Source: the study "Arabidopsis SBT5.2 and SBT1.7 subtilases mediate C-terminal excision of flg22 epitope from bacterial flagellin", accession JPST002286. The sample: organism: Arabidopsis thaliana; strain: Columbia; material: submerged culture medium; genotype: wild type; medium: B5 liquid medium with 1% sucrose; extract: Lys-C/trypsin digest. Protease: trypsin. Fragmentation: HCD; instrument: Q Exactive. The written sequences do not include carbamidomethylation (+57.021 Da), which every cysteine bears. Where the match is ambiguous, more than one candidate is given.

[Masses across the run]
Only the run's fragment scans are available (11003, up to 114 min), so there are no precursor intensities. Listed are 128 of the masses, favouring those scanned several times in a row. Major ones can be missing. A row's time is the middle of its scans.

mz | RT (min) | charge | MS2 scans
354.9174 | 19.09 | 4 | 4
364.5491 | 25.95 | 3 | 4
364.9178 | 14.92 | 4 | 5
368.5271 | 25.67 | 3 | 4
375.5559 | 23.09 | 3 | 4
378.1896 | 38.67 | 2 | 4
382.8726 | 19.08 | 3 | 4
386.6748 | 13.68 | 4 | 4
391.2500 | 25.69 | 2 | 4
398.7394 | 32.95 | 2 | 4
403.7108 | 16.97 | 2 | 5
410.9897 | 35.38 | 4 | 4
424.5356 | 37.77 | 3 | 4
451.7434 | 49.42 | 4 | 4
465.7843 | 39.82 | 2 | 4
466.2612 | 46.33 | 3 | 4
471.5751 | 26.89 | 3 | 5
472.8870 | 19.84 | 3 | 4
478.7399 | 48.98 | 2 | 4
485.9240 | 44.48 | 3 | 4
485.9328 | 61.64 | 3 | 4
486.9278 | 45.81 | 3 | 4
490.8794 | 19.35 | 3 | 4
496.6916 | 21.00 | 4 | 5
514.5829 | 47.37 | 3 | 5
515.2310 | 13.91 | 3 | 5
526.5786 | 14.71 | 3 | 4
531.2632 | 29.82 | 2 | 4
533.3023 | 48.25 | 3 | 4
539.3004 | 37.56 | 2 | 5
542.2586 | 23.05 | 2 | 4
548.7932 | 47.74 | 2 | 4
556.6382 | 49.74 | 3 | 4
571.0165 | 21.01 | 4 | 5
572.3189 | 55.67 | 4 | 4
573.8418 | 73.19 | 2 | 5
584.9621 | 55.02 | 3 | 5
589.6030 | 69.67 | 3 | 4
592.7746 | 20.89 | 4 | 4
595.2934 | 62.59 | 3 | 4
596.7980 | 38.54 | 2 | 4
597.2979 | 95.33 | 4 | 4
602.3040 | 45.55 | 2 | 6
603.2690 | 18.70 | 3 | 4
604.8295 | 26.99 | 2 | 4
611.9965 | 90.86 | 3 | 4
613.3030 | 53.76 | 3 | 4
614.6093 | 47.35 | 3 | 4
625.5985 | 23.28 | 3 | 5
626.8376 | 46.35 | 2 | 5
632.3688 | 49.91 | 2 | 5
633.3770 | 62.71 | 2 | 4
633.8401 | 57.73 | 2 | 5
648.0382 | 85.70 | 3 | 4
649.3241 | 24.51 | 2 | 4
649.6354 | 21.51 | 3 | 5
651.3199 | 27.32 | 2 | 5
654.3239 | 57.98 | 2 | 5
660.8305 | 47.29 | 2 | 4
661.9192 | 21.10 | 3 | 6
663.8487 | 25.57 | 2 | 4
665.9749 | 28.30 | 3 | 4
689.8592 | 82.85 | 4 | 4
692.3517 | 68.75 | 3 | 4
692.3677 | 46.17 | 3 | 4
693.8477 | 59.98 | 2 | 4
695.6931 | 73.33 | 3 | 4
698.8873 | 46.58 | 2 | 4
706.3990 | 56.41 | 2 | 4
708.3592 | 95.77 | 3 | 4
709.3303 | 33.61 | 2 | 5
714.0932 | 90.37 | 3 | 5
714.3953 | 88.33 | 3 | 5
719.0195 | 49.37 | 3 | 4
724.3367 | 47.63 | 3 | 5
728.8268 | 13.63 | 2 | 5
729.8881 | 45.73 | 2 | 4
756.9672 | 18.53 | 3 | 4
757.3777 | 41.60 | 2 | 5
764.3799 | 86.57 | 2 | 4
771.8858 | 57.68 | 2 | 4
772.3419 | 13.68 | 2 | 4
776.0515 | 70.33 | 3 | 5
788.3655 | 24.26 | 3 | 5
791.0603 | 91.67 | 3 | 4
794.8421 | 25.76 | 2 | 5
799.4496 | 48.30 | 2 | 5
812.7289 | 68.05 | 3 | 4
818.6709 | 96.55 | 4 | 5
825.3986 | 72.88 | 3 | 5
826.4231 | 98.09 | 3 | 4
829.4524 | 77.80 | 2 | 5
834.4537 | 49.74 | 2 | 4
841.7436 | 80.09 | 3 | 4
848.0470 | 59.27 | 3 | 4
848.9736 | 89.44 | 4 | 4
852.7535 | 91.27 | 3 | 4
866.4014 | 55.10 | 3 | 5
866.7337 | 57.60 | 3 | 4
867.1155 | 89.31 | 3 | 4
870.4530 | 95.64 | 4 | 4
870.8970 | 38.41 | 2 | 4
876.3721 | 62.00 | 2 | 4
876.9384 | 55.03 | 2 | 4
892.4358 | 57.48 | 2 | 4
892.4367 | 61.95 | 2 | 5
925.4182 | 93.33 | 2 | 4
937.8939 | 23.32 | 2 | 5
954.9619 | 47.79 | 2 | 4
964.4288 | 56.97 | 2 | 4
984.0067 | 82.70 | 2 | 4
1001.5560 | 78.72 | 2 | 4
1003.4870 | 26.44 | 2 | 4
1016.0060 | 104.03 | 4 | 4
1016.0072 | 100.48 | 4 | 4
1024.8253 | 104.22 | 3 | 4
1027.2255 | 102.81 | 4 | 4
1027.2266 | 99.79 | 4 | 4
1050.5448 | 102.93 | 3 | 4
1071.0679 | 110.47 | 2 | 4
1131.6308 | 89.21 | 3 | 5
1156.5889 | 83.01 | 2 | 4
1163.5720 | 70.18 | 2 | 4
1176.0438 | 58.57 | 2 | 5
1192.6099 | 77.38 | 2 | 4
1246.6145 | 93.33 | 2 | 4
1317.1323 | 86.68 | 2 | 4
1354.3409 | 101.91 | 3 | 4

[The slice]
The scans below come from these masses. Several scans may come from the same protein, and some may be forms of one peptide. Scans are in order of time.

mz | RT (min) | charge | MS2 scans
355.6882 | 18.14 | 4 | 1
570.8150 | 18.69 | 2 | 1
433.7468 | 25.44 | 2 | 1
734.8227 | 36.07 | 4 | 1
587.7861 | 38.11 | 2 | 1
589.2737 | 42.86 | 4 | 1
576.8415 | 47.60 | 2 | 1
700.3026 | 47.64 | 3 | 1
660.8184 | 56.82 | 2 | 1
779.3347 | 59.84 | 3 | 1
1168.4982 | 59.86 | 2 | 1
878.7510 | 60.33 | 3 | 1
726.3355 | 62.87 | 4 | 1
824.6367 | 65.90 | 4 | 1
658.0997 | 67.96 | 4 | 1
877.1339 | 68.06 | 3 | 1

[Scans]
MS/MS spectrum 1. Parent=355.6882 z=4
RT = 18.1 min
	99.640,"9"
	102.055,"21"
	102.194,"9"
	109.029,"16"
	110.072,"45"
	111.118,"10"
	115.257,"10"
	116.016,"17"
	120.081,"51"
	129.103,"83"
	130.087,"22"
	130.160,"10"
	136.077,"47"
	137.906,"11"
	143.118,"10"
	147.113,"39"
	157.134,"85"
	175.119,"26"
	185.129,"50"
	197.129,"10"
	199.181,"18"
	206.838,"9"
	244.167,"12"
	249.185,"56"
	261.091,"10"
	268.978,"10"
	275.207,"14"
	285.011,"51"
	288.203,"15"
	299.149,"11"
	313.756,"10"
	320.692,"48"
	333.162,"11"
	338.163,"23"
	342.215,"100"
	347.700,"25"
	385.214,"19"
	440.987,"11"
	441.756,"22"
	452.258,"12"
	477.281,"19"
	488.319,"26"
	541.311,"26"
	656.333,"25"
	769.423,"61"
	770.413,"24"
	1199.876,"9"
Fragment ions: no assignments
Rank 1: no peptide assigned

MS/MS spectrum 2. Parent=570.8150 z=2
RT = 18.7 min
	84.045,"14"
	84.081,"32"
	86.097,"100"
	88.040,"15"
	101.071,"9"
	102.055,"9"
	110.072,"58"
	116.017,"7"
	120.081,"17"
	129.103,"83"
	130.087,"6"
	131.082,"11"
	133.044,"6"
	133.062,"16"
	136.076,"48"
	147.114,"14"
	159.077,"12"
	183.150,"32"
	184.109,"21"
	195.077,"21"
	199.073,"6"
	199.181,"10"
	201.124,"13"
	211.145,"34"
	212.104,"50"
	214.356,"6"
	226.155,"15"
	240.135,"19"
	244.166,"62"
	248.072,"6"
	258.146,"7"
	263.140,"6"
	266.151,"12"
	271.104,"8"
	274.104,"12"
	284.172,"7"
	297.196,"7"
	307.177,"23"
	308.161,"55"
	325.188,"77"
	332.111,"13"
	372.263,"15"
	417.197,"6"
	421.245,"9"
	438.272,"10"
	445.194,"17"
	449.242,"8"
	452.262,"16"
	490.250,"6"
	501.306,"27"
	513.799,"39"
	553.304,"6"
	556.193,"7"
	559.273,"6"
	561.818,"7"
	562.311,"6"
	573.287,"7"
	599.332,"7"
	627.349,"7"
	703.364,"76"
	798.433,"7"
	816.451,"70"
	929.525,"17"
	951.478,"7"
Fragment ions: imm. L/I = 86.097, y1-H2O = 129.103, b3 = 325.188, y6 = 703.364, y7 = 816.451, y2 = 244.166, b3-NH3 = 308.161, b2 = 212.104, y9++ = 513.799, internal PL = 211.145, imm. K-NH3 = 84.081, internal PL-CO = 183.150, y4 = 501.306, b3-H2O = 307.177, a2 = 184.109, b2-NH3 = 195.077, internal EK-H2O = 240.135, internal LSDE = 445.194, y8 = 929.525, y2-H2O = 226.155, imm. D = 88.040, y3 = 372.263, imm. E-H2O = 84.045, y1 = 147.114, internal LS = 201.124, internal SDE = 332.111, b4 = 438.272, b4-NH3 = 421.245, imm. E = 102.055, b8++ = 449.242, prec-H2O++ = 561.818, y7-H2O = 798.433, internal EK = 258.146, a3 = 297.196, y1-NH3 = 130.087, prec-NH3++ = 562.311
Rank 1: NPLLSDEKPK (99%)
Source protein: Ankyrin repeat domain-containing protein 2A (AKR2A, Q9SAR5, Arabidopsis thaliana)

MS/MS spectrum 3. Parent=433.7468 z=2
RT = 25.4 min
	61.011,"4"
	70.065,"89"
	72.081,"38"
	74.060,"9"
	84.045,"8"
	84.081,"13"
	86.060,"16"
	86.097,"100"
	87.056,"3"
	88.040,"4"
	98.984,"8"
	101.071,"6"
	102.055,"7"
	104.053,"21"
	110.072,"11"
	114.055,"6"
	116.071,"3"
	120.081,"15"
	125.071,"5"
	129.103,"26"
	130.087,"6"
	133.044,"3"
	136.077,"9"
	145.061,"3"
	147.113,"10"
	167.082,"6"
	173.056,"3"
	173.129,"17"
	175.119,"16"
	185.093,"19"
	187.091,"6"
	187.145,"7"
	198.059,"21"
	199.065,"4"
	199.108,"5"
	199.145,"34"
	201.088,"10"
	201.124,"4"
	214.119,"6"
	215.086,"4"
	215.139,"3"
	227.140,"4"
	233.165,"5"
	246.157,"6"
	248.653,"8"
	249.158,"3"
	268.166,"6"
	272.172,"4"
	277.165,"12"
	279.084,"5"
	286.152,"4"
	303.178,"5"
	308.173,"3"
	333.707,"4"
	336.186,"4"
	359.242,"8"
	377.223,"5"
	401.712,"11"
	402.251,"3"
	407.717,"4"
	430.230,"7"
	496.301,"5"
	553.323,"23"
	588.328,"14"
Fragment ions: imm. L/I = 86.097, y5 = 553.323, y1 = 175.119, a1 = 86.060, y5++ = 277.165, imm. H = 110.072, b2 = 201.088, y4++ = 248.653, y3 = 359.242, y2 = 246.157, b1 = 114.055, y7++ = 377.223, y4 = 496.301, y6++ = 333.707, internal LGH = 308.173
Rank 1: [+42.0106]-ASLGHIAR (99%)
Source protein: VOC domain-containing protein (AN1_LOCUS9635, A0A654EY16, Arabidopsis thaliana)

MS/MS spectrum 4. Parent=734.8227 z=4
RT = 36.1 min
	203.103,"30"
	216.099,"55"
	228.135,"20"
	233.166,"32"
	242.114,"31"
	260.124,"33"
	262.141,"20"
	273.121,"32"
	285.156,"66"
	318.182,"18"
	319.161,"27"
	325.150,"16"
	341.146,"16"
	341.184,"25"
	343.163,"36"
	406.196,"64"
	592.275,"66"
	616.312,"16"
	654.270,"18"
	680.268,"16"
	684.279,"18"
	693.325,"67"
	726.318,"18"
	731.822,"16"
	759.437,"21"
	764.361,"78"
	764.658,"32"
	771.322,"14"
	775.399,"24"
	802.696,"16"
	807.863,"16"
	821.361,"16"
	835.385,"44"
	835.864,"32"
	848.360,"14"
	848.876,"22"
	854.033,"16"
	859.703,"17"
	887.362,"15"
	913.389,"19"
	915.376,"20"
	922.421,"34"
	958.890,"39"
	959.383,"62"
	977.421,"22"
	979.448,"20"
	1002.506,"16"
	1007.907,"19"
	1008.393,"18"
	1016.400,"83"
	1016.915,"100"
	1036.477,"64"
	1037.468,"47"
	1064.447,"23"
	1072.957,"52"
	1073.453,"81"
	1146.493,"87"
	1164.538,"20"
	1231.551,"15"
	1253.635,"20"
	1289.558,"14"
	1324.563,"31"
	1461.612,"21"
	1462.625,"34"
Fragment ions: y21++ = 1146.493, y19++ = 1016.400, y20++ 13C = 1073.453, y7 = 764.361, y6 = 693.325, y5 = 592.275, internal NGL = 285.156, y11 = 1036.477, y4 = 406.196, y18++ 13C = 959.383, internal TN = 216.099, y20++ = 1072.957, y8 = 835.385, y18++ = 958.890, b4-H2O = 343.163, y9 = 922.421, y14 13C = 1462.625, b3 = 260.124, internal TNG = 273.121, y21+++ = 764.658, y13 = 1324.563, b3-H2O = 242.114, internal TT = 203.103, y3 = 319.161, y20-NH3++ = 1064.447, y14 = 1461.612, y10 = 979.448, y12 = 1164.538, y2 = 262.141, y17++ = 915.376, y19-NH3++ = 1007.907, internal GLF = 318.182, y13-NH3++ = 654.270, b10-H2O = 1002.506, y23+++ = 821.361, y23++ = 1231.551
Rank 1: SATTNGLFLDSCHAHCQGGSAATWSGDK (99%)
Source protein: Pectin acetylesterase 11 (PAE11, Q9FH82, Arabidopsis thaliana)

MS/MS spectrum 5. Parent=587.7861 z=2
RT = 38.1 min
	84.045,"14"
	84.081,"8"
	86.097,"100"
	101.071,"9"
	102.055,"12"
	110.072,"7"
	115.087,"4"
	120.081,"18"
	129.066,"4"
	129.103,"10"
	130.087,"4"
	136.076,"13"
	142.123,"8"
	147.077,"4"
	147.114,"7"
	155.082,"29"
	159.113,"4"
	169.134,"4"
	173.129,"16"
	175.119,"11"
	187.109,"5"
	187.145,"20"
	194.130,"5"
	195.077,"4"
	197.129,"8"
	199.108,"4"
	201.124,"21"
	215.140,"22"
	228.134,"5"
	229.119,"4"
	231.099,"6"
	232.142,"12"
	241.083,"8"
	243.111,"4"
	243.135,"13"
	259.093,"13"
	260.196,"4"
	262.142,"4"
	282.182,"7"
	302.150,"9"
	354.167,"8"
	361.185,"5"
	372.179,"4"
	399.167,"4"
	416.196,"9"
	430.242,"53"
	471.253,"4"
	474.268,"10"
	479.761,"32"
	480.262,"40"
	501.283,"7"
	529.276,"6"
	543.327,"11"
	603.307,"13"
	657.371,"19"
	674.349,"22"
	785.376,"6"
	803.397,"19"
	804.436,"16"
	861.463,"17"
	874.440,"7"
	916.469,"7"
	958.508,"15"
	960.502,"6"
Fragment ions: imm. L/I = 86.097, y6 = 674.349, y7 = 803.397, imm. E-H2O = 84.045, y5 = 603.307, b2 = 259.093, a1 = 102.055, y2 = 232.142, y1 = 175.119, y4 = 474.268, b3-H2O = 354.167, b2-H2O = 241.083, y8 = 916.469, a2 = 231.099, y7-H2O = 785.376, y3 = 361.185, b3 = 372.179
Rank 1: EELEAELEGR (90%)
Source protein: Cytochrome c oxidase subunit 5b-1, mitochondrial (COX5B-1, Q9LW15, Arabidopsis thaliana)
Likely co-fragmented peptide: ITPGFNLPASR [z=2] - b2 = 215.140, y4 = 430.242, y5 = 543.327, y6 = 657.371, y7 = 804.436, y8 = 861.463, y9 = 958.508

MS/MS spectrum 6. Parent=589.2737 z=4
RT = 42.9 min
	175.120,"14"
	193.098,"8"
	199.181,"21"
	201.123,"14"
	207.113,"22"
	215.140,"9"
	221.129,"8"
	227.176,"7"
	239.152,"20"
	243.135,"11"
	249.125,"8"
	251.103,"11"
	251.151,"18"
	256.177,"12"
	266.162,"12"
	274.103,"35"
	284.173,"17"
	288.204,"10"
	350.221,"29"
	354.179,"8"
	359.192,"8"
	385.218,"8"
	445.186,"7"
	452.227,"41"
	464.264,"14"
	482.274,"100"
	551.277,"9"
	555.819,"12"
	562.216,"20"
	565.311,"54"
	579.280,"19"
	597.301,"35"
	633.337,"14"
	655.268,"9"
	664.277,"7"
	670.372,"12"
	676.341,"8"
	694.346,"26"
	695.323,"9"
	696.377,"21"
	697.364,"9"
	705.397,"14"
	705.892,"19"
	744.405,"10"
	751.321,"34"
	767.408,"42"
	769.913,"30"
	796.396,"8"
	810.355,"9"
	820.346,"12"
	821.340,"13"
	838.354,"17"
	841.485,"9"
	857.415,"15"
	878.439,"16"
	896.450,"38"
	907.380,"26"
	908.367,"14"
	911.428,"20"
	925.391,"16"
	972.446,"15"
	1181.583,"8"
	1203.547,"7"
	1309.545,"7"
Fragment ions: y4 = 482.274, y7 = 767.408, y8 = 896.450, internal TGD = 274.103, y5 = 597.301, b6 = 751.321, b8-H2O = 907.380, b2-NH3 = 239.152, y2 = 284.173, b7 = 838.354, y8-H2O = 878.439, b8 = 925.391, y4-H2O = 464.264, b8-NH3 = 908.367, b2 = 256.177, b7-H2O = 820.346, y2-H2O = 266.162, internal IE = 243.135, internal IE-CO = 215.140, a7 = 810.355, y11 = 1181.583, internal FT-CO = 221.129, y3 = 385.218, internal FT = 249.125, b12-H2O++ = 664.277
Rank 1: VRYCDGSSFTGDIEAVDPTHK (99%)
Source protein: Pectin acetylesterase 11 (PAE11, Q9FH82, Arabidopsis thaliana)
Likely co-fragmented peptide: IHVPEGYDYELYNR [z=3] - y1 = 175.120, b2 = 251.151, b3 = 350.221, y3 = 452.227, y4 = 565.311, b6 = 633.337, y6 = 857.415, b8 = 911.428, y7 = 972.446

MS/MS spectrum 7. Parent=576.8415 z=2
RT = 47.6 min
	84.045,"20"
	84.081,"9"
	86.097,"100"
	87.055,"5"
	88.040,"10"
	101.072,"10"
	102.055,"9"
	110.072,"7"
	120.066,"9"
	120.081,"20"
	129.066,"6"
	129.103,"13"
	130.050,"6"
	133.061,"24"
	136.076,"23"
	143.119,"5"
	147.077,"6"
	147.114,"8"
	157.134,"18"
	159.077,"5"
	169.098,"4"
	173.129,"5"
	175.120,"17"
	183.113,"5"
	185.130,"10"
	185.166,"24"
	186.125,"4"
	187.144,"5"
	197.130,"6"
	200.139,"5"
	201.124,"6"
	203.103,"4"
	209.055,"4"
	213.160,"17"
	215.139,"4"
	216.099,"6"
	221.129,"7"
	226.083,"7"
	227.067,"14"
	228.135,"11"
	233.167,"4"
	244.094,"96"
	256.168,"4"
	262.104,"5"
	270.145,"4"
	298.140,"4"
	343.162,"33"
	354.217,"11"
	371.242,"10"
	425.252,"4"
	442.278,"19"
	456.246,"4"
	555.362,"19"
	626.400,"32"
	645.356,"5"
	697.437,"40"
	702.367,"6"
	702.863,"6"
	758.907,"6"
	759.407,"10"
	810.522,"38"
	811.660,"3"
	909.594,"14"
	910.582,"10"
Fragment ions: imm. L/I = 86.097, b2 = 244.094, y7 = 697.437, y8 = 810.522, b3 = 343.162, y6 = 626.400, internal VL-CO = 185.166, imm. Q-NH3 = 84.045, y4 = 442.278, y5 = 555.362, internal LA-CO = 157.134, internal VL = 213.160, y1 = 175.120, y9 = 909.594, b2-NH3 = 227.067, y3-NH3 = 354.217, internal QV = 228.135, imm. Q = 101.072, a1 = 88.040, y3 = 371.242, internal LA = 185.130, b2-H2O = 226.083, a2 = 216.099, internal PV = 197.130, internal QV-CO = 200.139, internal AP = 169.098, y4-NH3 = 425.252, b4 = 456.246, internal LAA = 256.168
Rank 1: DQVLAALAPVR (99%)
Source protein: Pectin acetylesterase 11 (PAE11, Q9FH82, Arabidopsis thaliana)

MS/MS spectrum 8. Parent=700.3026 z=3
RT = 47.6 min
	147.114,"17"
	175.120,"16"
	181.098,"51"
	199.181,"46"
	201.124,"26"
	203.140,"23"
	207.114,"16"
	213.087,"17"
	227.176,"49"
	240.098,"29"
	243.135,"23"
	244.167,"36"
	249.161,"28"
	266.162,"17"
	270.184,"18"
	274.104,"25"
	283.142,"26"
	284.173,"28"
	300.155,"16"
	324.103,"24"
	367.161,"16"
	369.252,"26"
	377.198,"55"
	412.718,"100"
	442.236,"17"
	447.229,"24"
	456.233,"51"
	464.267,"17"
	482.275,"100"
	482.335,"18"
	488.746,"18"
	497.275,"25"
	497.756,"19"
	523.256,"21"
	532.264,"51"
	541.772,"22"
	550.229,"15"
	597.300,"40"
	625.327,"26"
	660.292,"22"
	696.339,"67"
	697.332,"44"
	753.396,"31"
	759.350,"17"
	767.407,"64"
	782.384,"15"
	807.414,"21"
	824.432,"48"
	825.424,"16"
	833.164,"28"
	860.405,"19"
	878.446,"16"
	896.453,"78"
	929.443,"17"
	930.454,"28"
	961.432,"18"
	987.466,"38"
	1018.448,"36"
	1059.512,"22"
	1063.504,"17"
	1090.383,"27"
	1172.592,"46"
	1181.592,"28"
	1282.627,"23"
Compared with scan 6, the neutral mass is about 255.18 Da lighter. The peaks in common include scan 6's y2, y4, y5, y7, y8 and y11.
Fragment ions: y4 = 482.275, y8 = 896.453, y7 = 767.407, y5 = 597.300, y2 = 284.173, y11 = 1181.592, b10 = 1090.383, internal TGD = 274.104, b2 = 324.103, y12 = 1282.627, y4-H2O = 464.267, y2-H2O = 266.162, y1 = 147.114, internal EAV = 300.155, y8-H2O = 878.446
Rank 1: YCDGSSFTGDIEAVDPTHK (99%)
Source protein: Pectin acetylesterase 11 (PAE11, Q9FH82, Arabidopsis thaliana)

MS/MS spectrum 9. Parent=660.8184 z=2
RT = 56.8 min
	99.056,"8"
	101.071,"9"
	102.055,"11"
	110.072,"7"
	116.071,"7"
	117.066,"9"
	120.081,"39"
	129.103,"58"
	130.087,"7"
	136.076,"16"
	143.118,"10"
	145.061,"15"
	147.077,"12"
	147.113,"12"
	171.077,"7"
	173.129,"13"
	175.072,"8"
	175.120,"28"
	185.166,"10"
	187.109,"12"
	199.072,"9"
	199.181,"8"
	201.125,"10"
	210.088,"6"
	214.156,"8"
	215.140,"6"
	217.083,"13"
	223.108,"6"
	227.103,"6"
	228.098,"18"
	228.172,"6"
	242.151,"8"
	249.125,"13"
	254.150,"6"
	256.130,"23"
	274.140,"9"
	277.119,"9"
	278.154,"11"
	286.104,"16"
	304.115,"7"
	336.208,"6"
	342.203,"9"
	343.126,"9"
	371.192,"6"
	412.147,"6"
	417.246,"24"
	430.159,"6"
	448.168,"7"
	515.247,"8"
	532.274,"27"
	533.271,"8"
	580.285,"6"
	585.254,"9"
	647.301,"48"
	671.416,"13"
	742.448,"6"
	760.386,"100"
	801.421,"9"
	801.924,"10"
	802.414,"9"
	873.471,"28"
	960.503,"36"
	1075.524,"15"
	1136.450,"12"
Fragment ions: y6 = 760.386, y5 = 647.301, y8 = 960.503, y7 = 873.471, y1 = 175.120, y4 = 532.274, y3 = 417.246, b3-H2O = 228.098, internal STD-H2O = 286.104, b2 = 145.061, y9 = 1075.524, internal TD = 217.083, internal SI-CO = 173.129, imm. E = 102.055, internal SI = 201.125, internal TD-H2O = 199.072, a2 = 117.066, b4-H2O = 343.126, internal ILD = 342.203, y4-NH3 = 515.247, internal STD = 304.115, b5 = 448.168, b5-H2O = 430.159
Rank 1: GSTDSILDDLER (99%)
Source protein: T-complex protein 1 subunit theta (CCT8, Q94K05, Arabidopsis thaliana)

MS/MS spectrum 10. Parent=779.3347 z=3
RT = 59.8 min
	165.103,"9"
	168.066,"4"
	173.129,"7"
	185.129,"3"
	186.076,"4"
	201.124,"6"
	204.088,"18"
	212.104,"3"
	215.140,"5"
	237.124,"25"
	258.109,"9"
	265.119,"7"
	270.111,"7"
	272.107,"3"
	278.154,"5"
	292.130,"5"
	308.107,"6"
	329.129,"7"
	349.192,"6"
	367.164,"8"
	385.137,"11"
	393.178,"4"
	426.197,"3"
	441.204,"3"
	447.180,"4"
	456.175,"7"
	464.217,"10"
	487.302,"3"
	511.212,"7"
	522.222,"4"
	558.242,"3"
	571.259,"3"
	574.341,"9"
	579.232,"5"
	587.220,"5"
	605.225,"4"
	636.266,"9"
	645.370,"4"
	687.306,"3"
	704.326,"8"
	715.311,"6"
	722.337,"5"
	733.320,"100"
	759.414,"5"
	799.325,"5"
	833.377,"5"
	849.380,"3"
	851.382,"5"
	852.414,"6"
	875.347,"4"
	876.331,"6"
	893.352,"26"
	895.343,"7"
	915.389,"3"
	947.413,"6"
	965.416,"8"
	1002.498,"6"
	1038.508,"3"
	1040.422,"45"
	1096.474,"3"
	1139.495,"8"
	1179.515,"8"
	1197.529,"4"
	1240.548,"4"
Fragment ions: y7 = 733.320, y9 = 1040.422, y8 = 893.352, a2 = 237.124, internal PGDD = 385.137, y4 = 464.217, y6 = 636.266, internal QE = 258.109, y10 = 1139.495, b9 = 965.416, b6-H2O = 704.326, y7++ = 367.164, internal PGD = 270.111, internal SL-CO = 173.129, internal PGDDA = 456.175, b2 = 265.119, y3 = 349.192, internal FC = 308.107, y7-H2O = 715.311, internal SL = 201.124, y8-NH3 = 876.331, b9-H2O = 947.413, b7 = 851.382, b6 = 722.337, y2 = 278.154, internal YQ = 292.130, y15-NH3++ = 799.325, b7-H2O = 833.377, internal PGDDAM = 587.220, y8-H2O = 875.347, b4 = 522.222, y11 = 1240.548, b3 = 393.178, y8++ = 447.180, b10 = 1096.474
Rank 1: TYQESLEGGMTVFCPGDDAMK (99%)
Source protein: Fasciclin-like arabinogalactan protein 1 (FLA1, Q9FM65, Arabidopsis thaliana)

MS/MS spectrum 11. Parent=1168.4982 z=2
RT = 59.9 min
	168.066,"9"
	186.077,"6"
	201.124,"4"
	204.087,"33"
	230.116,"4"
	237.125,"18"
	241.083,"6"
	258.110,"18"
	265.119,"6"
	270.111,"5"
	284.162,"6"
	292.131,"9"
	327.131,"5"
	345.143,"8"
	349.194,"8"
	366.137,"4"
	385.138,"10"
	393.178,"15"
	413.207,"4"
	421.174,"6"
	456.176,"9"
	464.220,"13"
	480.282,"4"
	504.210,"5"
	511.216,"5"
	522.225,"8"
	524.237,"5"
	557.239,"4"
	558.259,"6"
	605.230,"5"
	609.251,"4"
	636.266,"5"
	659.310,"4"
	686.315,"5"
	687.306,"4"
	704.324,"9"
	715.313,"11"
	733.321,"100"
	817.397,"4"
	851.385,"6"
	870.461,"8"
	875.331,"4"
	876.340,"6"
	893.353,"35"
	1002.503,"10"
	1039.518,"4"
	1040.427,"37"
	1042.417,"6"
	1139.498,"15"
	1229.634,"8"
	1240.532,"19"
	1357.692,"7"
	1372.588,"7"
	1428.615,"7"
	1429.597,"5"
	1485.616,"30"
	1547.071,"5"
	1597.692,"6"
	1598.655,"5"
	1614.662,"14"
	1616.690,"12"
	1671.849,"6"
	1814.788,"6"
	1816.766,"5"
Same neutral mass as scan 10, at another charge and at about the same time. Recurring here: that scan's y3, y4, y6, y7, y8, y9, y10 and y11.
Fragment ions: y7 = 733.321, y9 = 1040.427, y8 = 893.353, y14 = 1485.616, y11 = 1240.532, internal QE = 258.110, a2 = 237.125, y10 = 1139.498, b3 = 393.178, y15 = 1614.662, y4 = 464.220, y7-H2O = 715.313, internal PGDD = 385.138, b6-H2O = 704.324, internal PGDDA = 456.176, internal YQ = 292.131, y3 = 349.194, b4 = 522.225, internal QES = 345.143, y13 = 1428.615, b7 = 851.385, internal YQE = 421.174, y17 = 1814.788, b2 = 265.119, y6 = 636.266, internal PGD = 270.111, internal QES-H2O = 327.131, b4-H2O = 504.210, b5 = 609.251, internal QE-CO = 230.116, y8-H2O = 875.331, internal SL = 201.124
Rank 1: TYQESLEGGMTVFCPGDDAMK (99%)
Source protein: Fasciclin-like arabinogalactan protein 1 (FLA1, Q9FM65, Arabidopsis thaliana)

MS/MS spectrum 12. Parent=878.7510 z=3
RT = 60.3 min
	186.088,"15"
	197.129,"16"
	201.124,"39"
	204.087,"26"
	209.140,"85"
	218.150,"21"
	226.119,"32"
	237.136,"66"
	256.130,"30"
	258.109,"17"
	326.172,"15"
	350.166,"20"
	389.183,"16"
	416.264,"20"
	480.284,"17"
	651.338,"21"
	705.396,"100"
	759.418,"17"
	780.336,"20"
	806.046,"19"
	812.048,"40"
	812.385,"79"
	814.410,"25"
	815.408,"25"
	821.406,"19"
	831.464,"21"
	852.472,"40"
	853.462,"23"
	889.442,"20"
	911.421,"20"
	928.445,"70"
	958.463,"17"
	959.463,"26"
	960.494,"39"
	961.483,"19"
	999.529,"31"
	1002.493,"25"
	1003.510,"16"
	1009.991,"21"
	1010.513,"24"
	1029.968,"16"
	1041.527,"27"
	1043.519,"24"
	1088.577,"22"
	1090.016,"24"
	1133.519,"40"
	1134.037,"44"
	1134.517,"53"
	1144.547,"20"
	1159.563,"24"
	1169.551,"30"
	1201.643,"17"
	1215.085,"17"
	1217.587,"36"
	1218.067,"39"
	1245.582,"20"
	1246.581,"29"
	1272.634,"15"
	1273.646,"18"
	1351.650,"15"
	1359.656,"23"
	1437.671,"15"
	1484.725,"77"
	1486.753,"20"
Fragment ions: y6 = 705.396, y21+++ 13C = 812.385, y12 = 1484.725, y21+++ = 812.048, y7 = 852.472, y19++ = 1133.519, b2 = 201.124, y21++ = 1217.587, y8 = 999.529, internal PAS = 256.130, y16++ = 959.463, y18++ = 1090.016, y9 = 1159.563, y17++ = 1009.991, y2 = 218.150, internal PDLCFF = 780.336, y10 13C = 1273.646, y4 = 480.284, internal PQY = 389.183, internal PDL = 326.172, y10 = 1272.634
Rank 1: SLPASCTSSMKPDLCFFPQYVAK (99%)
Source protein: Pectin acetylesterase 11 (PAE11, Q9FH82, Arabidopsis thaliana)

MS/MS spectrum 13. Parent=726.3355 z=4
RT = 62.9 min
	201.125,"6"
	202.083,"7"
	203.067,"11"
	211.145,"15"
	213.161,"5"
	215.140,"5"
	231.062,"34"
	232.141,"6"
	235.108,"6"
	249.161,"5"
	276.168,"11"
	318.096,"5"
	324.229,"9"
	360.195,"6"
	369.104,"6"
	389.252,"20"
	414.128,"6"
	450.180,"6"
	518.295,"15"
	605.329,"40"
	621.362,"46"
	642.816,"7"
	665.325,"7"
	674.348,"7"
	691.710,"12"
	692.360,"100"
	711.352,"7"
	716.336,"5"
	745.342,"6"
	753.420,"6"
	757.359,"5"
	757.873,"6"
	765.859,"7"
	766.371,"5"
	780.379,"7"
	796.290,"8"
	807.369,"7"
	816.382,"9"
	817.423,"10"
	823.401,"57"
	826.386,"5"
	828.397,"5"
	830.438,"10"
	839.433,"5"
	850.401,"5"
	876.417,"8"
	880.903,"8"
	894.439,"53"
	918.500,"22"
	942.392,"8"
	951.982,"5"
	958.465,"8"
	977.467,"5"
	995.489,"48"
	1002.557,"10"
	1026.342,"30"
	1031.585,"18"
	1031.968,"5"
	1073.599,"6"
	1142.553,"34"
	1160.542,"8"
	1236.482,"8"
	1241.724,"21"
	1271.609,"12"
Fragment ions: y22++ = 1271.609, b12-H2O++ = 642.816, b7 = 674.348, y5 = 665.325, y6 = 828.397
Rank 1: GSTDSILDDLERAVDDGVN[+0.9840]TYKAMCR (30%); else GSTDSILDDLERAVDDGVNTYKAMCR at M+1 (15%)
Source protein: T-complex protein 1 subunit theta (CCT8, Q94K05, Arabidopsis thaliana), if the peptide is right

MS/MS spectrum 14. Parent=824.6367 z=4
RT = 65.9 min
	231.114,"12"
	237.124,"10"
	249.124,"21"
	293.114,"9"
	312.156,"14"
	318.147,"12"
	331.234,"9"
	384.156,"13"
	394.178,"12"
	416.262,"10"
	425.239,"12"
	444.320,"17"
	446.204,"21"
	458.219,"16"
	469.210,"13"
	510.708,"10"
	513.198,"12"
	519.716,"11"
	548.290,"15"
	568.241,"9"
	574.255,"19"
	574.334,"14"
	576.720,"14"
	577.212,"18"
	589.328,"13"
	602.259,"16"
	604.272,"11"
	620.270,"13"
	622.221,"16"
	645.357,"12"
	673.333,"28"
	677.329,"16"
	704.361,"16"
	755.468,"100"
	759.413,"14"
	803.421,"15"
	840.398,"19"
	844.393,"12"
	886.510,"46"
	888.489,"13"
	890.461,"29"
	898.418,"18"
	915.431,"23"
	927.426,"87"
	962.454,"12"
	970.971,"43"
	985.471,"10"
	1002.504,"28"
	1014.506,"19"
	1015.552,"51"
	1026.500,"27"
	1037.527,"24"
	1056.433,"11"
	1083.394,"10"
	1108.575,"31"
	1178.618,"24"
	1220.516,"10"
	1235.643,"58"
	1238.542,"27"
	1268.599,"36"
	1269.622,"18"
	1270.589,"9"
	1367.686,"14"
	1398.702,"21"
Fragment ions: y8 = 927.426, y18++ = 970.971, y12 = 1268.599, internal PGYQQV = 673.333, y9 = 1026.500, b13-H2O = 1238.542, internal PGYQ = 446.204, y7 = 840.398, y6 = 677.329, b7-H2O = 602.259, y5 = 548.290, y13 = 1367.686, b7 = 620.270, internal PGY = 318.147, y18-NH3++ = 962.454, b11 = 1056.433
Rank 1: ADGTAGFSM[+15.9949]TTLSVPGYQQVGNAVSYECAIGK (90%)
Source protein: VirK protein (PSPTO_2998, Q880Z8, Pseudomonas syringae)
Likely co-fragmented peptide: FTYGYEMPVDILAK [z=2] - b2 = 249.124, y3 = 331.234, y4 = 444.320, b4 = 469.210, y7 = 755.468, y8 = 886.510, y9 = 1015.552, y10 = 1178.618, y11 = 1235.643, y12 = 1398.702

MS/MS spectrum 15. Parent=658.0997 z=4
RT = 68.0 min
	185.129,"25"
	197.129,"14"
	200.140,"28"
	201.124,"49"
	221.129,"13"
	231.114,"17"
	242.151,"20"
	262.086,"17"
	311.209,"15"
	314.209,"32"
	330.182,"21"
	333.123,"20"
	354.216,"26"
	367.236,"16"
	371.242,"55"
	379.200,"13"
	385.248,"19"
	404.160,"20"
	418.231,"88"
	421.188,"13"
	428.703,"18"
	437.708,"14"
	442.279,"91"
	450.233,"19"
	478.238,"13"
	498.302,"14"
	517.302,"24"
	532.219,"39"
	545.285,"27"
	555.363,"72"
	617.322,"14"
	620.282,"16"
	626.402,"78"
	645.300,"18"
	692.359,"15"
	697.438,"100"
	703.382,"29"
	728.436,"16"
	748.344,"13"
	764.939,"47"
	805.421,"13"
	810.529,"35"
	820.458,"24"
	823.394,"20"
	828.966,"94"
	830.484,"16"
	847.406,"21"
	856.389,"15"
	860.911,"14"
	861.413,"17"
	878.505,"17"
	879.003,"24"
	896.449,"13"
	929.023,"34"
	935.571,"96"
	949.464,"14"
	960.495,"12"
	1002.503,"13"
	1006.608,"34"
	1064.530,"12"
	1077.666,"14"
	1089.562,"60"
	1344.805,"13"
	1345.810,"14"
Compared with scan 7, the neutral mass is about 1476.70 Da heavier. Shared peaks include that scan's y3, y4, y5, y6, y7 and y8.
Fragment ions: y7 = 697.438, y15++ = 828.966, y4 = 442.279, y6 = 626.402, y5 = 555.363, y3 = 371.242, y14++ = 764.939, b5 = 532.219, y8 = 810.529, y17++ = 929.023, y3-NH3 = 354.216, internal LA = 185.129, y15-NH3++ = 820.458, y16++ 13C = 879.003, b4 = 404.160, internal QL = 242.151, b3 = 333.123, b6 = 645.300, y16++ = 878.505, b2 = 262.086, b15++ 13C = 861.413, internal PV = 197.129, b15++ = 860.911, b18++ = 1002.503
Rank 1: CTAAQLQTVQGYRDQVLAALAPVR (99%)
Source protein: Pectin acetylesterase 11 (PAE11, Q9FH82, Arabidopsis thaliana)
Likely co-fragmented peptide: SLLALQGPLAAPVLQHLTK [z=3] - b2 = 201.124, b3 = 314.209, b4 = 385.248, y4 = 498.302, y8 = 935.571, y9 = 1006.608, y13 = 1344.805

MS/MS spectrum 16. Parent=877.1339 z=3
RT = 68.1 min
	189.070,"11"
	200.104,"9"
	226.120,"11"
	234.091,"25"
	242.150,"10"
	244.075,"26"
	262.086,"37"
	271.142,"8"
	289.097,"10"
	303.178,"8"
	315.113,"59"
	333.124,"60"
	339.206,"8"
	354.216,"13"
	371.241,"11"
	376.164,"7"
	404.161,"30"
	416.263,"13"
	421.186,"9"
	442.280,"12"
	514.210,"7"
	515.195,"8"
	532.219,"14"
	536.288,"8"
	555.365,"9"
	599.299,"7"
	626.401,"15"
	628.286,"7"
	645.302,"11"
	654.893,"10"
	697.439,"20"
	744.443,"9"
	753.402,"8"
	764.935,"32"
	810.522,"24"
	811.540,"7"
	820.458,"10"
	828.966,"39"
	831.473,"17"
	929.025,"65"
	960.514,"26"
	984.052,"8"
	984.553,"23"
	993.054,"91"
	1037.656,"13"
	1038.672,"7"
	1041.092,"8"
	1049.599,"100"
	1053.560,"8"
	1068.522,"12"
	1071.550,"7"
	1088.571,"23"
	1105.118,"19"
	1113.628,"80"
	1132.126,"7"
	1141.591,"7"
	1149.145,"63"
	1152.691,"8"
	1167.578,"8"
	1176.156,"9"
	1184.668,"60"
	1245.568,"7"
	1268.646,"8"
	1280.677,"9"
The same neutral mass as scan 15, at another charge and at about the same time. The peaks in common include scan 15's y4, y5, y6, y7, y8, y14++, y15++ and y17++.
Fragment ions: y19++ = 1049.599, y18++ = 993.054, y20++ = 1113.628, y17++ = 929.025, y21++ = 1149.145, y22++ = 1184.668, b3 = 333.124, b3-H2O = 315.113, y15++ = 828.966, b2 = 262.086, y14++ = 764.935, b4 = 404.161, b2-H2O = 244.075, a2 = 234.091, y8 = 810.522, y7 = 697.439, y20-NH3++ = 1105.118, y6 = 626.401, b5 = 532.219, y3-NH3 = 354.216, y10 = 1037.656, y4 = 442.280, y3 = 371.241, b6 = 645.302, internal QL = 242.150, y15-NH3++ = 820.458, y12++ = 654.893, y22-NH3++ = 1176.156, y5 = 555.365, internal AQ = 200.104, y18-H2O++ = 984.052, internal AAQ = 271.142, b5-NH3 = 515.195, y19-NH3++ = 1041.092, a4 = 376.164, b5-H2O = 514.210, b6-NH3 = 628.286
Rank 1: CTAAQLQTVQGYRDQVLAALAPVR (99%)
Source protein: Pectin acetylesterase 11 (PAE11, Q9FH82, Arabidopsis thaliana)
Likely co-fragmented peptide: NANDGMSLAQTAEGALQESTNILQR [z=3] - y2 = 303.178, y3 = 416.263, y6 = 744.443, y7 = 831.473, y8 = 960.514, y9 = 1088.571

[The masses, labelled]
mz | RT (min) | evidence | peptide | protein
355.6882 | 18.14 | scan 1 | unknown | -
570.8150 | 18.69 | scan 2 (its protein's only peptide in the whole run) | NPLLSDEKPK | AKR2A (rests on one peptide)
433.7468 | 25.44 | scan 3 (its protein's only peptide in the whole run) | [+42.0106]-ASLGHIAR | VOC domain-containing protein (A0A654EY16) (rests on one peptide)
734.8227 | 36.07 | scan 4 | SATTNGLFLDSCHAHCQGGSAATWSGDK | PAE11
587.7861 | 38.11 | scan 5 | EELEAELEGR | COX5B-1
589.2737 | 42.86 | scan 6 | VRYCDGSSFTGDIEAVDPTHK | PAE11
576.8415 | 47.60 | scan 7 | DQVLAALAPVR | PAE11
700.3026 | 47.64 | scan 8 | YCDGSSFTGDIEAVDPTHK | PAE11
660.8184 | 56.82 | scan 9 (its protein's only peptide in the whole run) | GSTDSILDDLER | CCT8 (rests on one peptide)
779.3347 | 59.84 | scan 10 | TYQESLEGGMTVFCPGDDAMK | FLA1
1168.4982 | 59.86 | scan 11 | TYQESLEGGMTVFCPGDDAMK | FLA1
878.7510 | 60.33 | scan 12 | SLPASCTSSMKPDLCFFPQYVAK | PAE11
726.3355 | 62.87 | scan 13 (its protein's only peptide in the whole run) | GSTDSILDDLERAVDDGVN[+0.9840]TYKAMCR (only a guess) | CCT8, if the peptide is right (rests on one peptide)
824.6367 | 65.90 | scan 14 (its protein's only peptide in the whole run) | ADGTAGFSM[+15.9949]TTLSVPGYQQVGNAVSYECAIGK | VirK protein (Q880Z8) (rests on one peptide)
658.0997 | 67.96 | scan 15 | CTAAQLQTVQGYRDQVLAALAPVR | PAE11
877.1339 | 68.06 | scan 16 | CTAAQLQTVQGYRDQVLAALAPVR | PAE11

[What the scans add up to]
- Scans 4, 6, 7, 8, 12, 15 and 16: 6 peptides of Pectin acetylesterase 11 (PAE11, Q9FH82, Arabidopsis thaliana). These scans cover residues 118-138, 231-253 and 296-347 of its 391 residues.